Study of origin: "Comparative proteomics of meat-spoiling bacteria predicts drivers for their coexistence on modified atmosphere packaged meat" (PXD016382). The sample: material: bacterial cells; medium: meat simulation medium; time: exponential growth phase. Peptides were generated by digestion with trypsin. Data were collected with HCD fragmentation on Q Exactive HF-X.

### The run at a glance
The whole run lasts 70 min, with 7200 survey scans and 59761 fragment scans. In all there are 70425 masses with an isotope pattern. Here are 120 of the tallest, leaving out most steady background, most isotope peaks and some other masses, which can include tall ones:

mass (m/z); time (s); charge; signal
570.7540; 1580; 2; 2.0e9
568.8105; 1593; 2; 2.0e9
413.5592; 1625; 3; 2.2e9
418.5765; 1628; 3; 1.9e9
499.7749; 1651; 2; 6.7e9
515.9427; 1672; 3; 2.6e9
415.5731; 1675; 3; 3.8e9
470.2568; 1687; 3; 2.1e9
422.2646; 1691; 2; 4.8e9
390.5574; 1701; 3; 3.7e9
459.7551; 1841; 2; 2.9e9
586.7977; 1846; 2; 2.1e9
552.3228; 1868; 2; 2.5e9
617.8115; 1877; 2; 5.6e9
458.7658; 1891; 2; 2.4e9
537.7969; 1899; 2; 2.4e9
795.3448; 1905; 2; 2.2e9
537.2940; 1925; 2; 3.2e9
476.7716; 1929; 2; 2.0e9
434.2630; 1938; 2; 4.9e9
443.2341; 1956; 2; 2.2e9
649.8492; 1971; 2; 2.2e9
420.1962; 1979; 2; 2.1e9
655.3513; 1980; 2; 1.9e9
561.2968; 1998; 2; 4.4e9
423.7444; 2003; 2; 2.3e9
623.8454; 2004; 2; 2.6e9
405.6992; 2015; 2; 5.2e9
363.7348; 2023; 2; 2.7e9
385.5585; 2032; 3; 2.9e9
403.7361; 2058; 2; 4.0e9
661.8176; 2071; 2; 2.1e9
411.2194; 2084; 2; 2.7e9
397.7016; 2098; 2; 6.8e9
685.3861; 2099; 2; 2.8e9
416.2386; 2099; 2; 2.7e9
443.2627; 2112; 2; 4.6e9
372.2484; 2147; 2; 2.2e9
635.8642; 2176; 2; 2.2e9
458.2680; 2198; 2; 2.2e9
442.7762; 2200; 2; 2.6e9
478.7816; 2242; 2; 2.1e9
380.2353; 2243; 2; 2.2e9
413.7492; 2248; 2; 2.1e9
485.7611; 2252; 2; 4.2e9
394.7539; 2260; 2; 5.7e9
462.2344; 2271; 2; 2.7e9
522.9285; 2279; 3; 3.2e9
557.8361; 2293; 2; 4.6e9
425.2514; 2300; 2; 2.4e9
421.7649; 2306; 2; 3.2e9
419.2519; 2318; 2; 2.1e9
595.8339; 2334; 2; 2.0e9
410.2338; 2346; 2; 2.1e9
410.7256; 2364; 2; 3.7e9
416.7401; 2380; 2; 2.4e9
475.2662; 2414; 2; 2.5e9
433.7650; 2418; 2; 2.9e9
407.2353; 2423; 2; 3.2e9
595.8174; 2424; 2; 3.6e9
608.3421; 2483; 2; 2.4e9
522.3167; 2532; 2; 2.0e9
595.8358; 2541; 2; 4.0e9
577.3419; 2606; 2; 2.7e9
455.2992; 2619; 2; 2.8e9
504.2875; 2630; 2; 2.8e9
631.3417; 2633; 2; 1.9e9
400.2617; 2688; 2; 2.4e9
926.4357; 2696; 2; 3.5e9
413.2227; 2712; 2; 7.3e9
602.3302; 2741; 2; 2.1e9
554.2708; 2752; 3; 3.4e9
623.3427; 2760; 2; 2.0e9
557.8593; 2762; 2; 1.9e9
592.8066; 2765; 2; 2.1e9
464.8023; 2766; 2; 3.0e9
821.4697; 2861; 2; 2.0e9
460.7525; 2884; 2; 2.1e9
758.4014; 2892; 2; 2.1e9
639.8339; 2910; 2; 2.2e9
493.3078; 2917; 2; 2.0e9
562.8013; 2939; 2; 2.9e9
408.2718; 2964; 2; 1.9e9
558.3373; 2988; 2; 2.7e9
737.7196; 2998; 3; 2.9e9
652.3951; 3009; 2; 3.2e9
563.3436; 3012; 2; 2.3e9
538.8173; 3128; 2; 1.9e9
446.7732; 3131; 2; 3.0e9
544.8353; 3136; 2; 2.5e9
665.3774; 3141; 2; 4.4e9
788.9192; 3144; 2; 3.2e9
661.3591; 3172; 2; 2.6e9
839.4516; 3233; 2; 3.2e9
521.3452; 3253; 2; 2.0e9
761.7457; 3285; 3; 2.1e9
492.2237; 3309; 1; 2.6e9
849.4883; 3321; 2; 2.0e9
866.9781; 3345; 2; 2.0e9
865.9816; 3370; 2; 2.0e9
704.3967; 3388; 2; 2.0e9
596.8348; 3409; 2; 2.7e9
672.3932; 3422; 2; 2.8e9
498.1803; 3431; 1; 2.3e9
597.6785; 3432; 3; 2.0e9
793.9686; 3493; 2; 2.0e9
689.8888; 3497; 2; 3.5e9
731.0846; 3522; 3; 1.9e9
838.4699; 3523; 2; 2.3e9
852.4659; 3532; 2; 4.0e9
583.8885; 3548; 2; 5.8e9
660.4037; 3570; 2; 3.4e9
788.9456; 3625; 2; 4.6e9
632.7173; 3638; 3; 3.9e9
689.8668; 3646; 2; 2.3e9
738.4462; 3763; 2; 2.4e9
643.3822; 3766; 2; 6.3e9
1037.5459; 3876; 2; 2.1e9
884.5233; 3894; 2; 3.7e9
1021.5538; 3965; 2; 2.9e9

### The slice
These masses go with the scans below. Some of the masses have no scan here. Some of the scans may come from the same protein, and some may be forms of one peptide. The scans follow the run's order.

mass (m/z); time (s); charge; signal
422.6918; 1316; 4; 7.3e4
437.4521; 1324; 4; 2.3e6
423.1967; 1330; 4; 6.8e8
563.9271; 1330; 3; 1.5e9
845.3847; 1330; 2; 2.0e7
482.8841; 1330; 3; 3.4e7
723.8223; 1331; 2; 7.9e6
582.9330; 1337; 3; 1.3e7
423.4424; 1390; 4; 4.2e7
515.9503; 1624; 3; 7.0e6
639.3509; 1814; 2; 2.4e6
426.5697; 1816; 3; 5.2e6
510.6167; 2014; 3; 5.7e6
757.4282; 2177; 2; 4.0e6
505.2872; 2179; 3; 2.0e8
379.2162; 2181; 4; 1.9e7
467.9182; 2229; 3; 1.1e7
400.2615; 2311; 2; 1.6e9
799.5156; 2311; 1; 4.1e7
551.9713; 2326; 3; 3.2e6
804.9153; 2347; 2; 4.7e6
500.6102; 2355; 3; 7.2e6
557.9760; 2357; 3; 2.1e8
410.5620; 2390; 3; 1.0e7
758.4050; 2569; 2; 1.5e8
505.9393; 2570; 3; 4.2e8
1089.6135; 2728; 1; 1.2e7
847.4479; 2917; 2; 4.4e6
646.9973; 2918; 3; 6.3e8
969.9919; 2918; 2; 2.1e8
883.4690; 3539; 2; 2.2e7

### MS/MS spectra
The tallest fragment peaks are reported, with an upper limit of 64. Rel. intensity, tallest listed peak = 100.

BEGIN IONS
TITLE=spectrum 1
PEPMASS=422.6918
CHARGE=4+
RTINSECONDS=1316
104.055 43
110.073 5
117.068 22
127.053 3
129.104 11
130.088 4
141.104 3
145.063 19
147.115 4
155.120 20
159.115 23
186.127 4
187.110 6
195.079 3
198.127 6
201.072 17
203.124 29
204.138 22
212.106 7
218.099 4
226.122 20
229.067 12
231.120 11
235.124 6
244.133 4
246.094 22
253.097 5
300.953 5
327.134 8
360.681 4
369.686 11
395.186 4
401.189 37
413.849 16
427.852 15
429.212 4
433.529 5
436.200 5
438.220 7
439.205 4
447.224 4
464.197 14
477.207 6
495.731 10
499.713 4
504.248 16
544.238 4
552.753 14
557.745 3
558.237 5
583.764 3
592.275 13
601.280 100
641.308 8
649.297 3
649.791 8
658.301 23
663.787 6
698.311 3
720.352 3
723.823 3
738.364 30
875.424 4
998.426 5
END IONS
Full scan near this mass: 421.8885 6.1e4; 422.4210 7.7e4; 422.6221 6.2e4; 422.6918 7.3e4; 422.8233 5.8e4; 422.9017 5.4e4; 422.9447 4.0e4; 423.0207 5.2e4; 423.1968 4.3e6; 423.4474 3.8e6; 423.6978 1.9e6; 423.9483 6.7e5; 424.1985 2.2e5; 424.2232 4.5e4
Peptide: GS(-h2o)VM(ox)NPNDHPHGGGEGK (doubtful, 35%); else GSVM(ox)NPND(-h2o)HPHGGGEGK (doubtful, 10%); else anything else (tentative, 55%)
Fragment matches, assuming the first: 104.055 imm. M, 110.073 imm. H, 127.053 b2, 129.104 y1-H2O, 130.088 y1-NH3, 147.115 y1, 186.127 y2-H2O, 187.110 y2-NH3, 198.127 a3, 204.138 y2, 212.106 internal NP, 226.122 b3, 235.124 internal HP, 253.097 internal DH, 327.134 internal PND, 360.681 y8-H2O 2+, 369.686 y8 2+, 401.189 y12 3+, 429.212 y5-H2O, 438.220 y9 2+, 439.205 y13 3+, 447.224 y5, 464.197 internal PNDH, 495.731 y10 2+, 504.248 y6, 552.753 y11 2+, 592.275 y12-H2O 2+, 601.280 y12 2+, 641.308 y7, 649.297 y13-H2O 2+, 649.791 y13-NH3 2+, 658.301 y13 2+, 698.311 b7, 720.352 y8-H2O, 738.364 y8, 875.424 y9

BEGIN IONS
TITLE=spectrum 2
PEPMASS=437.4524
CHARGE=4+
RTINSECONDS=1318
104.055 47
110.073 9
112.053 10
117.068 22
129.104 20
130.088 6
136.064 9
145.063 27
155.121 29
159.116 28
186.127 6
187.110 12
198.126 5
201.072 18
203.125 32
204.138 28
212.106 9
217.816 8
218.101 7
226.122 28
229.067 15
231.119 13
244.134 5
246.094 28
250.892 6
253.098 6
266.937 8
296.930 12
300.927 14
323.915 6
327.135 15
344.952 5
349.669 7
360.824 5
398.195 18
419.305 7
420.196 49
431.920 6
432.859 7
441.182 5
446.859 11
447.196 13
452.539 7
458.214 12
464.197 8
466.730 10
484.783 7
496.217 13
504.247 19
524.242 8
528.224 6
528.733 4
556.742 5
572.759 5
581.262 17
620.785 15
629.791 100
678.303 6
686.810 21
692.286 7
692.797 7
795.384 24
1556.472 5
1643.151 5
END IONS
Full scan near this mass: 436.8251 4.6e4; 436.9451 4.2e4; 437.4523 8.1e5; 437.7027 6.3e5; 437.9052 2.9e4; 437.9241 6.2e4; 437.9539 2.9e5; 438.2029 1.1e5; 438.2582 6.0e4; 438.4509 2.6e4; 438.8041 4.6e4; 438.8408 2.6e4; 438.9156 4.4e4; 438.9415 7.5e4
Peptide: GSVMNPNDHPH(cam)GGGEGK (leaning, 70%); else anything else (doubtful, 30%)
Fragment matches: 104.055 imm. M, 110.073 imm. H, 117.068 a2, 129.104 y1-H2O, 130.088 y1-NH3, 145.063 b2, 186.127 y2-H2O, 187.110 y2-NH3, 203.125 internal VM-CO, 204.138 y2, 212.106 internal NP, 218.101 internal MN-CO, 226.122 b3-H2O, 231.119 internal VM, 244.134 b3, 246.094 internal MN, 253.098 internal DH, 327.135 internal PND, 349.669 y7 2+, 398.195 y8 2+, 420.196 y12 3+, 441.182 internal NPND, 458.214 y9-NH3 2+, 464.197 internal PNDH, 466.730 y9 2+, 504.247 y6, 524.242 y10 2+, 572.759 y11-NH3 2+, 581.262 y11 2+, 620.785 y12-H2O 2+, 629.791 y12 2+, 678.303 y13-NH3 2+, 686.810 y13 2+, 795.384 y8

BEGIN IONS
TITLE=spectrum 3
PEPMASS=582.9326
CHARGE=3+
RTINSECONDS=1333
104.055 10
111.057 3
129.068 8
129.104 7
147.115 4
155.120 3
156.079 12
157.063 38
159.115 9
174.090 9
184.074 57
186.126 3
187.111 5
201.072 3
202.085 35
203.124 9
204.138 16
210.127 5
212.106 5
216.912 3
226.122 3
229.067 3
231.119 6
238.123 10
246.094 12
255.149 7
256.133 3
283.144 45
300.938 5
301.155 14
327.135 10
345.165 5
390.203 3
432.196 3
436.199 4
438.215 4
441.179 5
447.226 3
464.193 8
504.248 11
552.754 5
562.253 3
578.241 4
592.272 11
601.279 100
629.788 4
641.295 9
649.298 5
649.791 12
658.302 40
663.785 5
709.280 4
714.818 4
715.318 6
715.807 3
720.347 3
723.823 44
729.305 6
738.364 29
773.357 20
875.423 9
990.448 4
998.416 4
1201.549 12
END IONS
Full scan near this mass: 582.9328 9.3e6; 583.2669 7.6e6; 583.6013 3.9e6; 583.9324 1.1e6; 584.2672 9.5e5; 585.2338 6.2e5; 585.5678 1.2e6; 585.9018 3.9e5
Peptide: (cam)-GSVMNPNDHPHGGGEGK (leaning, 70%); else anything else (doubtful, 30%)
Fragment matches: 104.055 imm. M, 129.104 y1-H2O, 147.115 y1, 174.090 a2, 184.074 b2-H2O, 186.126 y2-H2O, 187.111 y2-NH3, 202.085 b2, 203.124 internal VM-CO, 204.138 y2, 212.106 internal NP, 231.119 internal VM, 246.094 internal MN, 283.144 b3-H2O, 301.155 b3, 327.135 internal PND, 345.165 internal VMN, 390.203 y4, 432.196 b4, 438.215 y9 2+, 441.179 internal NPND, 447.226 y5, 464.193 internal PNDH, 504.248 y6, 552.754 y11 2+, 592.272 y12-H2O 2+, 601.279 y12 2+, 649.298 y13-H2O 2+, 649.791 y13-NH3 2+, 658.302 y13 2+, 714.818 y14-H2O 2+, 715.318 y14-H2O 2+ 13C, 720.347 y8-H2O, 723.823 y14 2+, 738.364 y8, 773.357 y15 2+, 875.423 y9, 990.448 y10, 1201.549 y12

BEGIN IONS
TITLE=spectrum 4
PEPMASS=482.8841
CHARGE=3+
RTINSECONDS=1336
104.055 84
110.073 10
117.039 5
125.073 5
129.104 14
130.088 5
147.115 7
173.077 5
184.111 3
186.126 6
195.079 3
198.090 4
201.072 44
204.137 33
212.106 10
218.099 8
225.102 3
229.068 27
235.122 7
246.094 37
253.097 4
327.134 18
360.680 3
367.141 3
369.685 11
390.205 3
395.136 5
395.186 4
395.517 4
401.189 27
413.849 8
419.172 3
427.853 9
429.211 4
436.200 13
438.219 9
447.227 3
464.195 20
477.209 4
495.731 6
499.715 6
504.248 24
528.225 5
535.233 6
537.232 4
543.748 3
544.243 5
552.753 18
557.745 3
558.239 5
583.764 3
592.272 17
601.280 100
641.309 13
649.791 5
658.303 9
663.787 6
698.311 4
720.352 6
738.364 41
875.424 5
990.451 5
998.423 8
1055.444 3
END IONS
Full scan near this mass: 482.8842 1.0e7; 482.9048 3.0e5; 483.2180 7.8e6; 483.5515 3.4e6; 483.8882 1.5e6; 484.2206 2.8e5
Peptide: MNPNDHPHGGGEGK (confident, 99%)
Fragment matches: 104.055 imm. M, 110.073 imm. H, 129.104 y1-H2O, 130.088 y1-NH3, 147.115 y1, 184.111 internal NP-CO, 186.126 y2-H2O, 204.137 y2, 212.106 internal NP, 218.099 a2, 225.102 internal DH-CO, 229.068 b2-NH3, 235.122 internal HP, 246.094 b2, 253.097 internal DH, 327.134 internal PND, 360.680 y8-H2O 2+, 367.141 internal NDH, 369.685 y8 2+, 390.205 y4, 401.189 y12 3+, 429.211 y5-H2O, 438.219 y9 2+, 447.227 y5, 464.195 internal PNDH, 477.209 p-NH3 3+, 495.731 y10 2+, 504.248 y6, 535.233 internal PHGGGE, 543.748 y11-H2O 2+, 544.243 y11-NH3 2+, 552.753 y11 2+, 592.272 y12-H2O 2+, 601.280 y12 2+, 641.309 y7, 649.791 y13-NH3 2+, 658.303 y13 2+, 698.311 internal PNDHPH, 720.352 y8-H2O, 738.364 y8, 875.424 y9, 990.451 y10

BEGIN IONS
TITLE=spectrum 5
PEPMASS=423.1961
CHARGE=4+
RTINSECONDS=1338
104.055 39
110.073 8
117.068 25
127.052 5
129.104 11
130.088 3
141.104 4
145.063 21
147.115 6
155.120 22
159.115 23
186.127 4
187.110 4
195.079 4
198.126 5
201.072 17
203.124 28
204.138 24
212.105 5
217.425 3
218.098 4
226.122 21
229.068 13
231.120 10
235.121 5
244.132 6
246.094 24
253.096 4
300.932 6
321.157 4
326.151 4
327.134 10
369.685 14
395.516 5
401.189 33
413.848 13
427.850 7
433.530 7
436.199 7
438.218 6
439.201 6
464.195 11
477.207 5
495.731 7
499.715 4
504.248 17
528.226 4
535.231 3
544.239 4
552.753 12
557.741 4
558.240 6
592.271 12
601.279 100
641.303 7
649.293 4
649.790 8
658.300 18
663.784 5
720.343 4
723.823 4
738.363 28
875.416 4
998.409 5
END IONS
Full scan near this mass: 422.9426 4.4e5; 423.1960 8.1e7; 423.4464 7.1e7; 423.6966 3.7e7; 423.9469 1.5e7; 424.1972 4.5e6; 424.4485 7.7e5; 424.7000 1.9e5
Against scan 4, the neutral mass is about 243.12 Da heavier. The two peak together, so the shorter may have broken off the longer in the ion source. The peaks in common include that scan's y8 2+, y9, y9 2+, y10 2+, y11 2+, y12 2+, y12 3+ and y13 2+.
Peptide: GSVMNPNDHPHGGGEGK (confident, 99%)
Fragment matches: 104.055 imm. M, 110.073 imm. H, 117.068 a2, 127.052 b2-H2O, 129.104 y1-H2O, 130.088 y1-NH3, 145.063 b2, 147.115 y1, 186.127 y2-H2O, 187.110 y2-NH3, 203.124 internal VM-CO, 204.138 y2, 212.105 internal NP, 218.098 internal MN-CO, 226.122 b3-H2O, 231.120 internal VM, 235.121 internal HP, 244.132 b3, 246.094 internal MN, 253.096 internal DH, 321.157 y7 2+, 326.151 internal NPN, 327.134 internal PND, 369.685 y8 2+, 401.189 y12 3+, 438.218 y9 2+, 439.201 y13 3+, 464.195 internal PNDH, 495.731 y10 2+, 504.248 y6, 535.231 internal PHGGGE, 544.239 y11-NH3 2+, 552.753 y11 2+, 592.271 y12-H2O 2+, 601.279 y12 2+, 641.303 y7, 649.293 y13-H2O 2+, 649.790 y13-NH3 2+, 658.300 y13 2+, 720.343 y8-H2O, 723.823 y14 2+, 738.363 y8, 875.416 y9

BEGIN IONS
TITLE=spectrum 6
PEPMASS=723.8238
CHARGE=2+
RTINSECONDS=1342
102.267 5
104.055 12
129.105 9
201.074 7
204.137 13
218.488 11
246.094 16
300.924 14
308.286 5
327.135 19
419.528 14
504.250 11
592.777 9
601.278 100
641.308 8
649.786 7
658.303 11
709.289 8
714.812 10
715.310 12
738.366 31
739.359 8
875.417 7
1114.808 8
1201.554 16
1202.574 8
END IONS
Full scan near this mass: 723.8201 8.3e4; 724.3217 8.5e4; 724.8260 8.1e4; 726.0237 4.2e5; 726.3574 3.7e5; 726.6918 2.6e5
Same neutral mass as scan 4, at another charge and at about the same time. Recurring here: that scan's b2, y2, y6, y7, y8, y9, y12 2+ and y13 2+.
Peptide: MNPNDHPHGGGEGK (confident, 99%)
Fragment matches: 104.055 imm. M, 129.105 y1-H2O, 204.137 y2, 246.094 b2, 327.135 internal PND, 504.250 y6, 601.278 y12 2+, 641.308 y7, 649.786 y13-NH3 2+, 658.303 y13 2+, 709.289 b6, 714.812 p-H2O 2+, 715.310 p-NH3 2+, 738.366 y8, 875.417 y9, 1201.554 y12

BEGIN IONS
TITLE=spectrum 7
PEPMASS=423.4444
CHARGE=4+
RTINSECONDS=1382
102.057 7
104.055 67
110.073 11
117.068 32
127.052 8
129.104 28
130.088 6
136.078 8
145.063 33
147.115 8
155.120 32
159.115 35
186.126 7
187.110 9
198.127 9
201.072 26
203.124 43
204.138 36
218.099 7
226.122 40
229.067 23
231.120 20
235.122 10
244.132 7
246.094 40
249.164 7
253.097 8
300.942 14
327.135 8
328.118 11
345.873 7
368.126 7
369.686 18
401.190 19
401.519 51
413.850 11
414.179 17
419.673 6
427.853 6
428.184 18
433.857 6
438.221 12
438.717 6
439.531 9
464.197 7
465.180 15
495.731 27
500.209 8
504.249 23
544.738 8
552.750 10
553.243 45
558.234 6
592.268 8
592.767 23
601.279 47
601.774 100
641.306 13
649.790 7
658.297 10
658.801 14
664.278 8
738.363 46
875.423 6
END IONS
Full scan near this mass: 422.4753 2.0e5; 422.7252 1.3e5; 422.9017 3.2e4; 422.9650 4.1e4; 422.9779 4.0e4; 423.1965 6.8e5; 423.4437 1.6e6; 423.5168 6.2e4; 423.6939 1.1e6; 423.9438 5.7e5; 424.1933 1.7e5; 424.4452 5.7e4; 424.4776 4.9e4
Peptide: GSVMN(deam)PNDHPHGGGEGK (tentative, 40%); else GSVMNPN(deam)DHPHGGGEGK (doubtful, 35%); else GSVMNPNDHPHGGGEGK via the M+1 peak (doubtful, 20%)
Fragment matches, assuming the first: 102.057 imm. E, 104.055 imm. M, 110.073 imm. H, 117.068 a2, 127.052 b2-H2O, 129.104 y1-H2O, 130.088 y1-NH3, 145.063 b2, 147.115 y1, 186.126 y2-H2O, 187.110 y2-NH3, 203.124 internal VM-CO, 204.138 y2, 226.122 b3-H2O, 231.120 internal VM, 235.122 internal HP, 244.132 b3, 253.097 internal DH, 327.135 internal N(deam)PN, 369.686 y8 2+, 401.190 y12 3+, 438.221 y9 2+, 439.531 y13 3+, 464.197 internal PNDH, 495.731 y10 2+, 504.249 y6, 552.750 y11 2+, 592.268 y12-H2O 2+, 592.767 y12-NH3 2+, 601.279 y12 2+, 641.306 y7, 649.790 y13-H2O 2+, 658.801 y13 2+, 738.363 y8, 875.423 y9

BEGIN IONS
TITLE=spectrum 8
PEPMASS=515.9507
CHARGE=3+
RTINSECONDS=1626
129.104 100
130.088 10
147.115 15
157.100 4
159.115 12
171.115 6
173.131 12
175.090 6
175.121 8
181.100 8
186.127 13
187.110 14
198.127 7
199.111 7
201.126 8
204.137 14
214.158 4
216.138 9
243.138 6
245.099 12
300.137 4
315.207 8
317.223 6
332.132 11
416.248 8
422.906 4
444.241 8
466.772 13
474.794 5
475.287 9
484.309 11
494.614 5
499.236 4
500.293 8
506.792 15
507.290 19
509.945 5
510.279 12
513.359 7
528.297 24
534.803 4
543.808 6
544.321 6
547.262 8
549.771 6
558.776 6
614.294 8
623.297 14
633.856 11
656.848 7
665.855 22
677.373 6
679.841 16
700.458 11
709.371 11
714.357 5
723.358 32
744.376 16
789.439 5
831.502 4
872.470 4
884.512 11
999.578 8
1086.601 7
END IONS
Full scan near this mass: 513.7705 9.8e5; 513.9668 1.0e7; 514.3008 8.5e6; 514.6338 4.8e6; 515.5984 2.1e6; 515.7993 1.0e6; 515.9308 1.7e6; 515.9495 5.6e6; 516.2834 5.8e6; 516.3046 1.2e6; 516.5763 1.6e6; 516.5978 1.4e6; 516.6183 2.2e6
Peptide: KSPM(ox)SPW(ox)GKPTLGK (leaning, 70%); else anything else (doubtful, 30%)
Fragment matches: 129.104 y1-H2O, 130.088 y1-NH3, 147.115 y1, 157.100 b3 2+, 159.115 y3 2+, 186.127 y2-H2O, 187.110 y2-NH3, 198.127 b2-H2O, 199.111 b2-NH3, 201.126 y4-NH3 2+, 204.137 y2, 216.138 b2, 317.223 y3, 332.132 internal SPM(ox), 444.241 y12 3+, 494.614 p-CH4SO 3+, 500.293 y9 2+, 509.945 p-H2O 3+, 510.279 p-NH3 3+, 534.803 y10-H2O 2+, 543.808 y10 2+, 547.262 b5, 633.856 y12-CH4SO 2+, 656.848 y12-H2O 2+, 665.855 y12 2+, 677.373 y13-CH4SO 2+, 709.371 y13 2+, 884.512 y8-H2O, 999.578 y9, 1086.601 y10

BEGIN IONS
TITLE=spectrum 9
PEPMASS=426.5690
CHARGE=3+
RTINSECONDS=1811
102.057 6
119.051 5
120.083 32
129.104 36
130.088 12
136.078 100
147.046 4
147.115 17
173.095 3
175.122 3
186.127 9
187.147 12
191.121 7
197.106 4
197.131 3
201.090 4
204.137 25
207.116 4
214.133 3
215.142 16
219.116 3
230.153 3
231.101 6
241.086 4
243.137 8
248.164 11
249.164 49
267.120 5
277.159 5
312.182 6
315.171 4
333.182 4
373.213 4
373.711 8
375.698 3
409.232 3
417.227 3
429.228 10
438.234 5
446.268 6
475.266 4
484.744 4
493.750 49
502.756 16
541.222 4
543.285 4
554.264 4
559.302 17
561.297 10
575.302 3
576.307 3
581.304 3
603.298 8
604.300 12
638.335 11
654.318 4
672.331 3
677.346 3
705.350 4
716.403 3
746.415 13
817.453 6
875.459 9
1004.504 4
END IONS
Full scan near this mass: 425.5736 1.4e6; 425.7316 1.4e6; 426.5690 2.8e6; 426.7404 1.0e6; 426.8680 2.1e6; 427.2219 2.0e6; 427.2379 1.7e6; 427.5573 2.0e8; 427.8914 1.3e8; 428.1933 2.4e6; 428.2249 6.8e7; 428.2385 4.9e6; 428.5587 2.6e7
Peptide: FAEITTNKPEK (leaning, 75%); else anything else (doubtful, 25%)
Fragment matches: 102.057 imm. E, 120.083 imm. F, 129.104 y1-H2O, 130.088 y1-NH3, 147.115 y1, 191.121 a2, 219.116 b2, 373.213 y3, 409.232 y7 2+, 716.403 y6, 817.453 y7

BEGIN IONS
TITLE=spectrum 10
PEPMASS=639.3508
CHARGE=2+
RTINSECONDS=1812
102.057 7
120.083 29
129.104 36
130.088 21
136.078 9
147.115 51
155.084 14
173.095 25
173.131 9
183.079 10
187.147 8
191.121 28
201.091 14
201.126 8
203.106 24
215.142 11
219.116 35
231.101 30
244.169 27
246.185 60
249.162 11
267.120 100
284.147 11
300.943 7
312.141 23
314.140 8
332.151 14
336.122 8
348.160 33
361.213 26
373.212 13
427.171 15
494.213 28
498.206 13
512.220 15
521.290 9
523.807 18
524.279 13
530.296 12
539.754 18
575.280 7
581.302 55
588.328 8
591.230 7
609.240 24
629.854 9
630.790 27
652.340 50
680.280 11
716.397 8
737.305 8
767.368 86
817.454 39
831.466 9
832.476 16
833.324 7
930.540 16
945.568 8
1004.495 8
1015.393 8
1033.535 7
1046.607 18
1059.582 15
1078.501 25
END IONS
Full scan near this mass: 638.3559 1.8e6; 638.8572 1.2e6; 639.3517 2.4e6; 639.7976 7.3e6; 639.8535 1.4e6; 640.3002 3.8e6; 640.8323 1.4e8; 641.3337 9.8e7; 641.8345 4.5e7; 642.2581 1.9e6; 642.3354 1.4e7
Peptide: FAEITTNKPEK (confident, 99%)
Fragment matches: 102.057 imm. E, 120.083 imm. F, 129.104 y1-H2O, 130.088 y1-NH3, 147.115 y1, 191.121 a2, 219.116 b2, 348.160 b3, 373.212 y3, 521.290 y9-H2O 2+, 530.296 y9 2+, 716.397 y6, 817.454 y7, 930.540 y8, 1059.582 y9

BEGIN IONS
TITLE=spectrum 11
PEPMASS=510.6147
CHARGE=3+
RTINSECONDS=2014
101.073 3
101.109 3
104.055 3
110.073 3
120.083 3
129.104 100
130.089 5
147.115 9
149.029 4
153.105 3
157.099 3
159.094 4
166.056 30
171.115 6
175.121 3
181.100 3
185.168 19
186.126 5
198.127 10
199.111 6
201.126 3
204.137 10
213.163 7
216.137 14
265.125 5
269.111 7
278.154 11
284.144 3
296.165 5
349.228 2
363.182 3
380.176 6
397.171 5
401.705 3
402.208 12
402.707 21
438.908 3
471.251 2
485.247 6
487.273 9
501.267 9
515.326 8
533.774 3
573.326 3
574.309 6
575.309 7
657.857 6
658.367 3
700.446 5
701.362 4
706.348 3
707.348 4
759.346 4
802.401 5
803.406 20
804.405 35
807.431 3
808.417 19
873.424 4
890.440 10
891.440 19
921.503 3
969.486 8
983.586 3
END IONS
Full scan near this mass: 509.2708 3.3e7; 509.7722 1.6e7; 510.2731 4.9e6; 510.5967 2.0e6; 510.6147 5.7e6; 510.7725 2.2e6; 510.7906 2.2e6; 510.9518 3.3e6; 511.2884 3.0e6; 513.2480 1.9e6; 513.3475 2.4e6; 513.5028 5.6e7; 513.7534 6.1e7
Peptide: KSPM(ox)SPWGKPTLGK (fairly confident, 90%)
Fragment matches: 101.109 a1, 104.055 imm. M, 129.104 y1-H2O, 130.089 y1-NH3, 147.115 y1, 157.099 b3 2+, 159.094 imm. W, 186.126 y2-H2O, 198.127 b2-H2O, 199.111 b2-NH3, 201.126 y4-NH3 2+, 204.137 y2, 216.137 b2, 296.165 b3-NH3, 438.908 y12 3+, 515.326 y5, 657.857 y12 2+, 700.446 y7, 983.586 y9

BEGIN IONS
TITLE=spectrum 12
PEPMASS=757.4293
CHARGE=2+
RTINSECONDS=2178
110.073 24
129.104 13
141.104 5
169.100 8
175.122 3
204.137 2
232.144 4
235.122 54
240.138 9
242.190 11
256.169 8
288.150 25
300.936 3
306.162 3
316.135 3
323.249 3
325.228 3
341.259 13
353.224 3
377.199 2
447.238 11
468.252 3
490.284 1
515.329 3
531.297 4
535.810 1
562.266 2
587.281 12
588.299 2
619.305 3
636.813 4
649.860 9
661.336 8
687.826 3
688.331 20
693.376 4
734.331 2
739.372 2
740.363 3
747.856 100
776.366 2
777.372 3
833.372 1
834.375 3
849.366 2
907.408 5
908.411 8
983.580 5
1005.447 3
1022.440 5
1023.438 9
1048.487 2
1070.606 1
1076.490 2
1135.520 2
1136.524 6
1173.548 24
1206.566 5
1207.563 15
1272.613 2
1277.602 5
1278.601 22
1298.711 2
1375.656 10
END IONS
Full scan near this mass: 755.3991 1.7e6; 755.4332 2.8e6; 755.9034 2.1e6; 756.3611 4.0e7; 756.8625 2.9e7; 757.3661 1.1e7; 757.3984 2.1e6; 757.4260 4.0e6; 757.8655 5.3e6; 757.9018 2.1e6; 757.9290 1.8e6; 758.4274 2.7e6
Relative to scan 11, this peptide measures about 15.98 Da lighter. Shared peaks include scan 11's y2, y5 and y9. Shifted by that mass, divided by the ion's charge: that scan's y12 2+ to 649.860.
Peptide: KSPMSPWGKPTLGK (fairly confident, 90%)
Fragment matches: 129.104 y1-H2O, 204.137 y2, 515.329 y5, 535.810 y10 2+, 649.860 y12 2+, 693.376 y13 2+, 983.580 y9, 1070.606 y10, 1298.711 y12
Likely co-fragmented peptide: HPAALDMDVDNTGR, 2+, precursor 756.36. Ions: 175.122 y1, 232.144 y2, 235.122 b2, 306.162 b3, 377.199 b4, 447.238 y4, 490.284 b5, 562.266 y5, 661.336 y6, 776.366 y7, 907.408 y8, 1022.440 y9, 1135.520 y10, 1206.566 y11, 1277.602 y12

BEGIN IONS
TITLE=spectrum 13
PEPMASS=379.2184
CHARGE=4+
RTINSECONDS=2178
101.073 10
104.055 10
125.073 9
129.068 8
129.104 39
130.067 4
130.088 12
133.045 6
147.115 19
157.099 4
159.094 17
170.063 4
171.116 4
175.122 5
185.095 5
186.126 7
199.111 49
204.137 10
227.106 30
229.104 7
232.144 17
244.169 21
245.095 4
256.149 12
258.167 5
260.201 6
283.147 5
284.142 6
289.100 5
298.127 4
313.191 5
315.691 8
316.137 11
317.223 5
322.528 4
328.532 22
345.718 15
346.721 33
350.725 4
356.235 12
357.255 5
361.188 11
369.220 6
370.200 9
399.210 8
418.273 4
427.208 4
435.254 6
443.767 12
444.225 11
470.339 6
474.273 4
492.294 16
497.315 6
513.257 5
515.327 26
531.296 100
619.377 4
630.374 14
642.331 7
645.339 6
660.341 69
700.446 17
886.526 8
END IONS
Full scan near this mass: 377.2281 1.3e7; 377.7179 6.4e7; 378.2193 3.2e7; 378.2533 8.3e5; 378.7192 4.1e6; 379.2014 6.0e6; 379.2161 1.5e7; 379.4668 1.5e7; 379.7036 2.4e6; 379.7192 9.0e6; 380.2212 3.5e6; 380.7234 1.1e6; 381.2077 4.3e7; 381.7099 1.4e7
Compared with scan 11, the neutral mass is about 15.98 Da lighter. The peaks in common include scan 11's b3 2+, y1, y2, y5 and y7.
Peptide: KSPMSPWGKPTLGK (fairly confident, 90%)
Fragment matches: 104.055 imm. M, 129.104 y1-H2O, 130.088 y1-NH3, 147.115 y1, 157.099 b3 2+, 159.094 imm. W, 186.126 y2-H2O, 199.111 b2-NH3, 204.137 y2, 258.167 y5 2+, 298.127 internal SPM-H2O, 313.191 b3, 316.137 internal SPM, 317.223 y3, 328.532 y9 3+, 350.725 y7 2+, 369.220 internal PTLG, 418.273 y4, 427.208 b4-NH3, 435.254 y8-NH3 2+, 443.767 y8 2+, 492.294 y9 2+, 497.315 y5-H2O, 513.257 b5-H2O, 515.327 y5, 700.446 y7, 886.526 y8
Likely co-fragmented peptide: GAC(cam)LLPK, 2+, precursor 379.72. Ions: 129.068 b2, 244.169 y2, 289.100 b3, 357.255 y3, 470.339 y4, 630.374 y5

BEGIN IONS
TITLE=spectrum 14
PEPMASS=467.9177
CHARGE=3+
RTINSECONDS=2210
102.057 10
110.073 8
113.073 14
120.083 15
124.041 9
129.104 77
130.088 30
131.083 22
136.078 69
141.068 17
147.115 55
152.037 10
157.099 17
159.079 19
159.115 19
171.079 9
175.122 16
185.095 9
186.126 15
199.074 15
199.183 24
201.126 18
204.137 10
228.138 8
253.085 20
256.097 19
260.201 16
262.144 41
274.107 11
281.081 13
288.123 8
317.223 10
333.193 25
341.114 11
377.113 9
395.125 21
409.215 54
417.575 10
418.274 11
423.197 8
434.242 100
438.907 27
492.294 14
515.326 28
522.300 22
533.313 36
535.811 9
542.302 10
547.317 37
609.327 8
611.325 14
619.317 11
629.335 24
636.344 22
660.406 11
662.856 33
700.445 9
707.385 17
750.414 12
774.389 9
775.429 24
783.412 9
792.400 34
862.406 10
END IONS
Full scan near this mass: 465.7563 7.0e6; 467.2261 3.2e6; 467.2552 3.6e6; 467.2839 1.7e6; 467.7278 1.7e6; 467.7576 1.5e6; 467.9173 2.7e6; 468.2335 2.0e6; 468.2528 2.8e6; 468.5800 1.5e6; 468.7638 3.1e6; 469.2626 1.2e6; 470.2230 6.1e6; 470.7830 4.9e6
Against scan 11, the neutral mass is about 128.09 Da lighter. Recurring here: that scan's y1, y2, y5, y7 and y12 3+.
Peptide: SPM(ox)SPWGKPTLGK (confident, 99%)
Fragment matches: 129.104 y1-H2O, 130.088 y1-NH3, 147.115 y1, 157.099 a2, 159.115 y3 2+, 185.095 b2, 186.126 y2-H2O, 201.126 y4-NH3 2+, 204.137 y2, 317.223 y3, 418.274 y4, 438.907 y12 3+, 492.294 y9 2+, 515.326 y5, 535.811 y10 2+, 609.327 y11 2+, 619.317 b12-H2O 2+, 700.445 y7

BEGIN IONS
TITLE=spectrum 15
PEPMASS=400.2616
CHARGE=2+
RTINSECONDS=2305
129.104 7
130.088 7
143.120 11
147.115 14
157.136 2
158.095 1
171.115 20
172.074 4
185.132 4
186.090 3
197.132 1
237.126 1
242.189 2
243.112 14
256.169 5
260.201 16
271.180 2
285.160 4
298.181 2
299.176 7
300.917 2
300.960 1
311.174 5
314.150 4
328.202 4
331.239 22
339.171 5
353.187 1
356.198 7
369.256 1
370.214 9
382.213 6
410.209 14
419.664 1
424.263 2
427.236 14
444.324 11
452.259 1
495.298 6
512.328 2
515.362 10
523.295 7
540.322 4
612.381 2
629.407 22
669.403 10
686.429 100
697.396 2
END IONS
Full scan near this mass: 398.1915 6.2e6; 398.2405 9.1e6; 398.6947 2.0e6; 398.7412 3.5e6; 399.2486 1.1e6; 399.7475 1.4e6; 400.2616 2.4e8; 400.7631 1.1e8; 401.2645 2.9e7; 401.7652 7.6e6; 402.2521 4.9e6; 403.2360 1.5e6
Peptide: IGNALALK (confident, 99%)
Fragment matches: 129.104 y1-H2O, 130.088 y1-NH3, 143.120 a2, 147.115 y1, 157.136 internal AL-CO, 158.095 internal NA-CO, 171.115 b2, 172.074 internal GN, 185.132 internal AL, 186.090 internal NA, 242.189 y2-H2O, 243.112 internal GNA, 256.169 internal ALA, 260.201 y2, 285.160 b3, 299.176 internal NAL, 328.202 a4, 331.239 y3, 339.171 b4-NH3, 356.198 b4, 369.256 internal ALAL, 370.214 internal NALA, 444.324 y4, 452.259 b5-NH3, 512.328 a6, 515.362 y5, 523.295 b6-NH3, 540.322 b6, 612.381 y6-NH3, 629.407 y6, 669.403 y7-NH3, 686.429 y7

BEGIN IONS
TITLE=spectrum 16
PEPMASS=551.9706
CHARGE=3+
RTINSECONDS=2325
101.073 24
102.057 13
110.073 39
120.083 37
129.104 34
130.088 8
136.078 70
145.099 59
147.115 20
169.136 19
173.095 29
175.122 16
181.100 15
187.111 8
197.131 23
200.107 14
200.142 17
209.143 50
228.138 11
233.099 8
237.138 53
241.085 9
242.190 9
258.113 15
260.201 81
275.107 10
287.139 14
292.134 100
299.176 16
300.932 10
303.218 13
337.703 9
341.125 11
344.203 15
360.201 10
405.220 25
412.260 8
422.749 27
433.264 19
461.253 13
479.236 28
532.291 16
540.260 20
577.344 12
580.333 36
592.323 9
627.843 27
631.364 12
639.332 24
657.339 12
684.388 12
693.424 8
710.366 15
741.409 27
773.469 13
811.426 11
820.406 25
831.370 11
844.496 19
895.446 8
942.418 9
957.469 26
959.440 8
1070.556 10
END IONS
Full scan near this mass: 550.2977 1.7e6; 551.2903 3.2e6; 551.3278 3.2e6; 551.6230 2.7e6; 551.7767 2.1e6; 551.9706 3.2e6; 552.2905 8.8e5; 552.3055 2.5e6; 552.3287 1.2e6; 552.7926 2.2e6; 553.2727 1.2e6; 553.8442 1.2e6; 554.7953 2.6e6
Peptide: TANIALIHYAD(-h2o)GEKR (tentative, 60%); else TANIALIHYADGE(-h2o)KR (doubtful, 30%); else anything else (doubtful, 10%)
Fragment matches, assuming the first: 102.057 imm. E, 110.073 imm. H, 136.078 imm. Y, 145.099 a2, 173.095 b2, 175.122 y1, 287.139 b3, 299.176 internal ANI, 303.218 y2, 412.260 internal NIAL, 479.236 y8 2+, 592.323 y10 2+, 627.843 y11 2+, 639.332 y6-H2O, 657.339 y6, 684.388 y12 2+, 741.409 y13 2+, 820.406 y7, 957.469 y8, 1070.556 y9

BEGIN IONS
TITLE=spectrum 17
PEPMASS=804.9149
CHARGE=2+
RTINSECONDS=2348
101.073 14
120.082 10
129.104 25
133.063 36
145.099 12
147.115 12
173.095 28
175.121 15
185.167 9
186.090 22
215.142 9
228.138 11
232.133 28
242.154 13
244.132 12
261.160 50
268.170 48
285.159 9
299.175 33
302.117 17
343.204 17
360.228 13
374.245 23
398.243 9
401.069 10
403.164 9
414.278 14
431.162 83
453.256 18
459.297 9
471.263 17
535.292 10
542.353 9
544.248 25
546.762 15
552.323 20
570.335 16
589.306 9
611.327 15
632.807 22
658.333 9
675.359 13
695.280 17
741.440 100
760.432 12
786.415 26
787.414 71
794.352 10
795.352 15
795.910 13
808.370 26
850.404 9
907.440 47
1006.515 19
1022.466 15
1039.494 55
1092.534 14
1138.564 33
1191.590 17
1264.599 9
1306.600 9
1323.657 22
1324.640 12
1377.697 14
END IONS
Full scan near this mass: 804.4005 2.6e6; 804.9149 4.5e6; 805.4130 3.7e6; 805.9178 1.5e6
Peptide: ATIGQVGNEQHELVN (confident, 99%)
Fragment matches: 101.073 imm. Q, 133.063 y1, 145.099 a2, 173.095 b2, 232.133 y2, 268.170 b3-H2O, 285.159 internal GQV, 299.175 internal IGQ, 343.204 b4, 398.243 internal IGQV, 453.256 b5-H2O, 471.263 b5, 552.323 b6-H2O, 570.335 b6, 611.327 y5, 632.807 b12 2+, 795.910 p-H2O 2+, 1022.466 y9-NH3, 1039.494 y9, 1138.564 y10, 1264.599 b12, 1323.657 y12, 1377.697 b13

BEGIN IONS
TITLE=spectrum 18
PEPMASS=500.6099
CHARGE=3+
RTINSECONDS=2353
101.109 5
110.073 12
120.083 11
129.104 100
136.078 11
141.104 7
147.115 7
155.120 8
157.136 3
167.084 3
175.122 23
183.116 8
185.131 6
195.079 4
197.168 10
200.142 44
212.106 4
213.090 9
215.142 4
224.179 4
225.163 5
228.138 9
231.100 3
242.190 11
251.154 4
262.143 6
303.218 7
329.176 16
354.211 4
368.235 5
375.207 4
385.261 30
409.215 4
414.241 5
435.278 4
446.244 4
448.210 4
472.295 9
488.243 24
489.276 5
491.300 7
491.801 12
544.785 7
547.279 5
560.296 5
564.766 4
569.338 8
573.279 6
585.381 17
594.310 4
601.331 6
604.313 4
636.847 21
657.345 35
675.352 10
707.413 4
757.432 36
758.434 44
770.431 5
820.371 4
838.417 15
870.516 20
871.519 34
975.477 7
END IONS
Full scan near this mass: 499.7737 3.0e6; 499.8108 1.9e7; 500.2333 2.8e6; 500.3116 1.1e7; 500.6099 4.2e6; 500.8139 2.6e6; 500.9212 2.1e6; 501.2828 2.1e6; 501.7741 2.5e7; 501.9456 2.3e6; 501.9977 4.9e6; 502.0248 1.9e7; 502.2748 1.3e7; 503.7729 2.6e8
Peptide: NIALIHYADGEKR (confident, 99%)
Fragment matches: 101.109 imm. K, 110.073 imm. H, 136.078 imm. Y, 175.122 y1, 200.142 a2, 228.138 b2, 303.218 y2, 329.176 y6-H2O 2+, 435.278 internal ALIH, 488.243 y8 2+, 544.785 y9 2+, 601.331 y10 2+, 604.313 y5, 636.847 y11 2+, 657.345 y6-H2O, 675.352 y6, 838.417 y7, 975.477 y8

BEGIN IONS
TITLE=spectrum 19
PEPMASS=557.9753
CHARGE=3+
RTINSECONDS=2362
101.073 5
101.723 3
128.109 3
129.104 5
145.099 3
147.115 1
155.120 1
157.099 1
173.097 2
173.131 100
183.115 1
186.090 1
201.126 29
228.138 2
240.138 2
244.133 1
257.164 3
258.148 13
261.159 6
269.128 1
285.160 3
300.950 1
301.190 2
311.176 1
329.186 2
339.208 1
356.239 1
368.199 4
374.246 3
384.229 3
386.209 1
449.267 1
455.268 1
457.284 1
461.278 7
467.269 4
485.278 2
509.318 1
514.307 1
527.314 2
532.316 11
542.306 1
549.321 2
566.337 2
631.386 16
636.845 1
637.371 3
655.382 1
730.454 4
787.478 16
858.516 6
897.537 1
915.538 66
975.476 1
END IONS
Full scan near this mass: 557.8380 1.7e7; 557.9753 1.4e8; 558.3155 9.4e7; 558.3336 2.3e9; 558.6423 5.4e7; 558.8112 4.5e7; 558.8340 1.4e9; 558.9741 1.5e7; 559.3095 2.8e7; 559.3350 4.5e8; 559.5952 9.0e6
Peptide: TANIALIHYADGEKR (tentative, 60%); else anything else (tentative, 40%)
Fragment matches: 145.099 a2, 269.128 b3-H2O, 566.337 b6-H2O, 636.845 y11 2+, 975.476 y8

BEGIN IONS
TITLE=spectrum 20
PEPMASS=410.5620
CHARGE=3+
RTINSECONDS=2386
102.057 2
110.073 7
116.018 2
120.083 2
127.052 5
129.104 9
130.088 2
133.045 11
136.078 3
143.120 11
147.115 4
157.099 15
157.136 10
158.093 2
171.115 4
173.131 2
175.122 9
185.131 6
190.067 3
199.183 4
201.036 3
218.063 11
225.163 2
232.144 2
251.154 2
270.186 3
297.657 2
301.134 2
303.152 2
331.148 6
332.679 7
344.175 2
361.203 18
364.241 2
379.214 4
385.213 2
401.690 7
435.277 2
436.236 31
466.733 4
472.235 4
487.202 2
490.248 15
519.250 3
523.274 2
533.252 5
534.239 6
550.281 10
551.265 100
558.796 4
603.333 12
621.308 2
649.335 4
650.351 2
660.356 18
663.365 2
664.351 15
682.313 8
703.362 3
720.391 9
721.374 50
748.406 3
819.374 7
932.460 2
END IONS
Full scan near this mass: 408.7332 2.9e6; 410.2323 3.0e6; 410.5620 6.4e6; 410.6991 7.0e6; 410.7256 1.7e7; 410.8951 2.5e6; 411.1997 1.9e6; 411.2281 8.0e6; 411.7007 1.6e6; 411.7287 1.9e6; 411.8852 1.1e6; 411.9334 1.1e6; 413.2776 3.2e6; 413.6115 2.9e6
Peptide: IALIHYADGEK (fairly confident, 90%)
Fragment matches: 102.057 imm. E, 110.073 imm. H, 129.104 y1-H2O, 130.088 y1-NH3, 136.078 imm. Y, 147.115 y1, 157.136 a2, 185.131 b2, 466.733 y8 2+, 519.250 y5, 523.274 y9 2+, 550.281 y10-NH3 2+, 558.796 y10 2+, 682.313 y6, 819.374 y7, 932.460 y8

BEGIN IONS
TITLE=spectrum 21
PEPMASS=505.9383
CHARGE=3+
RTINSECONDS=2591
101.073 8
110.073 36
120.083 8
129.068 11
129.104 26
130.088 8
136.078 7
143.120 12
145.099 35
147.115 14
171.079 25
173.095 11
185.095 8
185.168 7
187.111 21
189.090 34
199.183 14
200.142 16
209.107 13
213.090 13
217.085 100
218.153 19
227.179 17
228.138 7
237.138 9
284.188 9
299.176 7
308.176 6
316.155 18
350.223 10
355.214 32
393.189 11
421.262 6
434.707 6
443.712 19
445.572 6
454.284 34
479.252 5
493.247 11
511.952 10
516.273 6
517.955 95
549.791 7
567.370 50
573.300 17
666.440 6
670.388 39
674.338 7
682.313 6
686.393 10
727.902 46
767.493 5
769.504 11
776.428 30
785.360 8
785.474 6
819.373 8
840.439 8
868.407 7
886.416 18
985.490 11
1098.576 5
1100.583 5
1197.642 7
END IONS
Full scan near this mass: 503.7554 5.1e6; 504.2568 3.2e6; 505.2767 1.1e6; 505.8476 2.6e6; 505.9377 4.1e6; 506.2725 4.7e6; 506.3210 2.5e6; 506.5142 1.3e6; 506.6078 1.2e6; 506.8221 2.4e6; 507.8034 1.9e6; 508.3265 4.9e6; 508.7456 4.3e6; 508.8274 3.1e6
Relative to scan 20, the neutral mass is about 286.13 Da heavier. Recurring here: that scan's y1, y6 and y7.
Peptide: TANIALIHYADGEK (fairly confident, 90%)
Fragment matches: 110.073 imm. H, 130.088 y1-NH3, 136.078 imm. Y, 145.099 a2, 147.115 y1, 173.095 b2, 316.155 y3-NH3, 549.791 y10-H2O 2+, 682.313 y6, 819.373 y7, 1098.576 y10-H2O

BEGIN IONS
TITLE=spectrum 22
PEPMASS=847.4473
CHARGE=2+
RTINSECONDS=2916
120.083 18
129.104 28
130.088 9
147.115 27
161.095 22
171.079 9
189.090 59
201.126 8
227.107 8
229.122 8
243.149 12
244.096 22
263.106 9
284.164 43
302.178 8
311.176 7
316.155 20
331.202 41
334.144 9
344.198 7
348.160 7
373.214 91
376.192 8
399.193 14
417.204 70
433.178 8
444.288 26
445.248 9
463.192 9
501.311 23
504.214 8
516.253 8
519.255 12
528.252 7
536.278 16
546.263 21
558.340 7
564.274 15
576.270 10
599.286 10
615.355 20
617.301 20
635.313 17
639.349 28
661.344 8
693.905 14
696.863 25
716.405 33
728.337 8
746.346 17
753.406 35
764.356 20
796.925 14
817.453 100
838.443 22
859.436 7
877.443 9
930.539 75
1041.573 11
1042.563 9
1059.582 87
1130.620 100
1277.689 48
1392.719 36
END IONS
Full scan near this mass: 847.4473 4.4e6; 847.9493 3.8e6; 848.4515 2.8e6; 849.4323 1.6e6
Compared with scan 10, the neutral mass is about 416.19 Da heavier. Recurring here: scan 10's y1, y3, y6, y7, y8 and y9. Shifted by that mass: that scan's b2 to 635.313 (b6 here), b3 to 764.356 (b7 here).
Peptide: TSLDFAEITTNKPEK (confident, 99%)
Fragment matches: 120.083 imm. F, 129.104 y1-H2O, 130.088 y1-NH3, 147.115 y1, 161.095 a2, 171.079 b2-H2O, 189.090 b2, 201.126 internal SL, 227.107 internal PE, 229.122 internal LD, 243.149 internal NK, 263.106 internal DF, 284.164 b3-H2O, 302.178 b3, 316.155 internal SLD, 334.144 internal DFA, 344.198 internal TNK, 348.160 internal FAE, 373.214 y3, 376.192 internal LDF, 399.193 b4-H2O, 417.204 b4, 445.248 internal TTNK, 463.192 internal DFAE, 501.311 y4, 536.278 a5, 546.263 b5-H2O, 564.274 b5, 615.355 y5, 617.301 b6-H2O, 635.313 b6, 639.349 y11 2+, 661.344 b12 2+, 696.863 y12 2+, 716.405 y6, 746.346 b7-H2O, 753.406 y13 2+, 764.356 b7, 796.925 y14 2+, 817.453 y7, 838.443 p-H2O 2+, 859.436 b8-H2O, 877.443 b8, 930.539 y8, 1041.573 y9-H2O, 1042.563 y9-NH3, 1059.582 y9, 1130.620 y10, 1277.689 y11, 1392.719 y12

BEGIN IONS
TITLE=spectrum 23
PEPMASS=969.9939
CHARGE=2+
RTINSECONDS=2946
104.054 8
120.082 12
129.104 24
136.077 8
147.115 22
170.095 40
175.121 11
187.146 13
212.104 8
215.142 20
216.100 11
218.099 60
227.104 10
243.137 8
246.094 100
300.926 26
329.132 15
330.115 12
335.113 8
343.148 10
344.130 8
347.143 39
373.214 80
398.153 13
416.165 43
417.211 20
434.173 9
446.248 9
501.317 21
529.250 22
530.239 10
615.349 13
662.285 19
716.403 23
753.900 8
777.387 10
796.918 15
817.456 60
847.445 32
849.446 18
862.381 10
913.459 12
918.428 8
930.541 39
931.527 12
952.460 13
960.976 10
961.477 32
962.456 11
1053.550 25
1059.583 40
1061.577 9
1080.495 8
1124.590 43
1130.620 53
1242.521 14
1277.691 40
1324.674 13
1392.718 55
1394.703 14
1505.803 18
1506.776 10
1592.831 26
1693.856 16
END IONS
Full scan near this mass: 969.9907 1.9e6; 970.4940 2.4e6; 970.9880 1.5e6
Against scan 22, the neutral mass is about 245.09 Da heavier. Shared peaks include scan 22's y6, y7, y8, y9, y10, y11, y12 and y14 2+. Moved by the same mass: scan 22's b2 to 434.173 (b4 here), b4 to 662.285 (b6 here).
Peptide: NMTSLDFAEITTNKPEK (confident, 99%)
Fragment matches: 104.054 imm. M, 120.082 imm. F, 129.104 y1-H2O, 147.115 y1, 187.146 internal IT-CO, 215.142 internal IT, 216.100 internal TN, 218.099 a2, 227.104 internal PE, 243.137 internal EI, 246.094 b2, 329.132 b3-H2O, 330.115 b3-NH3, 347.143 b3, 373.214 y3, 416.165 b4-H2O, 434.173 b4, 501.317 y4, 529.250 b5-H2O, 530.239 b5-NH3, 615.349 y5, 662.285 b6, 716.403 y6, 796.918 y14 2+, 817.456 y7, 847.445 y15 2+, 862.381 b8-H2O, 930.541 y8, 960.976 p-H2O 2+, 961.477 p-NH3 2+, 1059.583 y9, 1130.620 y10, 1277.691 y11, 1392.718 y12, 1505.803 y13, 1592.831 y14

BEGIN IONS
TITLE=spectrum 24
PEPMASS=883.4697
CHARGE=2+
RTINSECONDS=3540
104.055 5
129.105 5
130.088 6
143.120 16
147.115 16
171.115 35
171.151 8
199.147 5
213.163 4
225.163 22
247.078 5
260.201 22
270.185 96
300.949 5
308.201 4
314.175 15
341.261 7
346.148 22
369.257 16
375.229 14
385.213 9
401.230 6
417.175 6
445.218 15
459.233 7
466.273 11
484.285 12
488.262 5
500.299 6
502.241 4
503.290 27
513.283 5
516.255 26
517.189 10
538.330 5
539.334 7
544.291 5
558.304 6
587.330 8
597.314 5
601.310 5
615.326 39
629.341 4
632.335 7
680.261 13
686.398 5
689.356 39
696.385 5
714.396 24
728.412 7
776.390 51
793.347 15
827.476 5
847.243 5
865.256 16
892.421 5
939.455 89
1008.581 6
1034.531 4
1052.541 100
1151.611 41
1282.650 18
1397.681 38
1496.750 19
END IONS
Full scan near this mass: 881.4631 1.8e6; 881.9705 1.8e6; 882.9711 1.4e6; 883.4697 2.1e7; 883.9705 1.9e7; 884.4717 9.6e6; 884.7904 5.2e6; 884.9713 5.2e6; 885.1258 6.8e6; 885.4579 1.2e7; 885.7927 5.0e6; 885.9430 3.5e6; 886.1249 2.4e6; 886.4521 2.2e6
Peptide: GLVVDMVIYSGEGADIK (confident, 99%)
Fragment matches: 104.055 imm. M, 129.105 y1-H2O, 130.088 y1-NH3, 143.120 a2, 147.115 y1, 171.115 b2, 171.151 internal VV-CO, 199.147 internal VV, 213.163 internal LV, 247.078 internal DM, 260.201 y2, 270.185 b3, 314.175 internal VVD, 341.261 a4, 346.148 internal VDM, 369.257 b4, 375.229 y3, 445.218 internal VVDM, 459.233 internal DMVI, 466.273 b5-H2O, 484.285 b5, 503.290 y5, 587.330 a6, 597.314 b6-H2O, 615.326 b6, 632.335 y6, 686.398 a7, 689.356 y7, 696.385 b7-H2O, 714.396 b7, 776.390 y8, 827.476 b8, 939.455 y9, 1034.531 y10-H2O, 1052.541 y10, 1151.611 y11, 1282.650 y12, 1397.681 y13, 1496.750 y14

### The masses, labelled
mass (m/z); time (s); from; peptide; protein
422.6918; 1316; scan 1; GS(-h2o)VM(ox)NPNDHPHGGGEGK (only a guess); rplB, if the peptide is right
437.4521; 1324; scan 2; GSVMNPNDHPH(cam)GGGEGK (uncertain); rplB, if the peptide is right
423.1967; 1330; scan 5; GSVMNPNDHPHGGGEGK; rplB
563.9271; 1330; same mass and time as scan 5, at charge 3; GSVMNPNDHPHGGGEGK; rplB
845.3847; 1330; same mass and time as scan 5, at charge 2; GSVMNPNDHPHGGGEGK; rplB
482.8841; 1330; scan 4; MNPNDHPHGGGEGK; rplB
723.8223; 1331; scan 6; MNPNDHPHGGGEGK; rplB
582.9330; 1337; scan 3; (cam)-GSVMNPNDHPHGGGEGK (uncertain); rplB, if the peptide is right
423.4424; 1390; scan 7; GSVMN(deam)PNDHPHGGGEGK (modification uncertain); rplB
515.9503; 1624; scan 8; KSPM(ox)SPW(ox)GKPTLGK (uncertain); rplB, if the peptide is right
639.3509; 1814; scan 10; FAEITTNKPEK; rplB
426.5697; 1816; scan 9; FAEITTNKPEK (uncertain); rplB, if the peptide is right
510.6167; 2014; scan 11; KSPM(ox)SPWGKPTLGK; rplB
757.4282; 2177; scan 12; KSPMSPWGKPTLGK; rplB
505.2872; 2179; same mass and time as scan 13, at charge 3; KSPMSPWGKPTLGK; rplB
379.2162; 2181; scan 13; KSPMSPWGKPTLGK; rplB
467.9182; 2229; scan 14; SPM(ox)SPWGKPTLGK; rplB
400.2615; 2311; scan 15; IGNALALK; rplB
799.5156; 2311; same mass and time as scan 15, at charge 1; IGNALALK; rplB
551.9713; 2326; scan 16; TANIALIHYAD(-h2o)GEKR (site uncertain); rplB
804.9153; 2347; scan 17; ATIGQVGNEQHELVN; rplB
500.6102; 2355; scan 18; NIALIHYADGEKR; rplB
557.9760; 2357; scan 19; TANIALIHYADGEKR (uncertain); rplB, if the peptide is right
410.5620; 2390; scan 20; IALIHYADGEK; rplB
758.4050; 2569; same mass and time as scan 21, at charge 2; TANIALIHYADGEK; rplB
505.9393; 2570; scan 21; TANIALIHYADGEK; rplB
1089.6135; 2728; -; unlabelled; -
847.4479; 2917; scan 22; TSLDFAEITTNKPEK; rplB
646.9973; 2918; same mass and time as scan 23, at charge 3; NMTSLDFAEITTNKPEK; rplB
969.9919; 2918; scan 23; NMTSLDFAEITTNKPEK; rplB
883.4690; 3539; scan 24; GLVVDMVIYSGEGADIK; rplB

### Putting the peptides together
- Scans 4, 5, 6, 7, 10, 11, 12, 13, 14, 15, 16, 17, 18, 20, 21, 22, 23 and 24: 14 peptides of Large ribosomal subunit protein uL2 (rplB, A0A1D2JV97). These scans cover residues 15-31, 88-102, 109-133, 191-205, 223-239 and 245-258 of its 277 residues. Scans 1, 2, 3, 8, 9 and 19 may belong here too.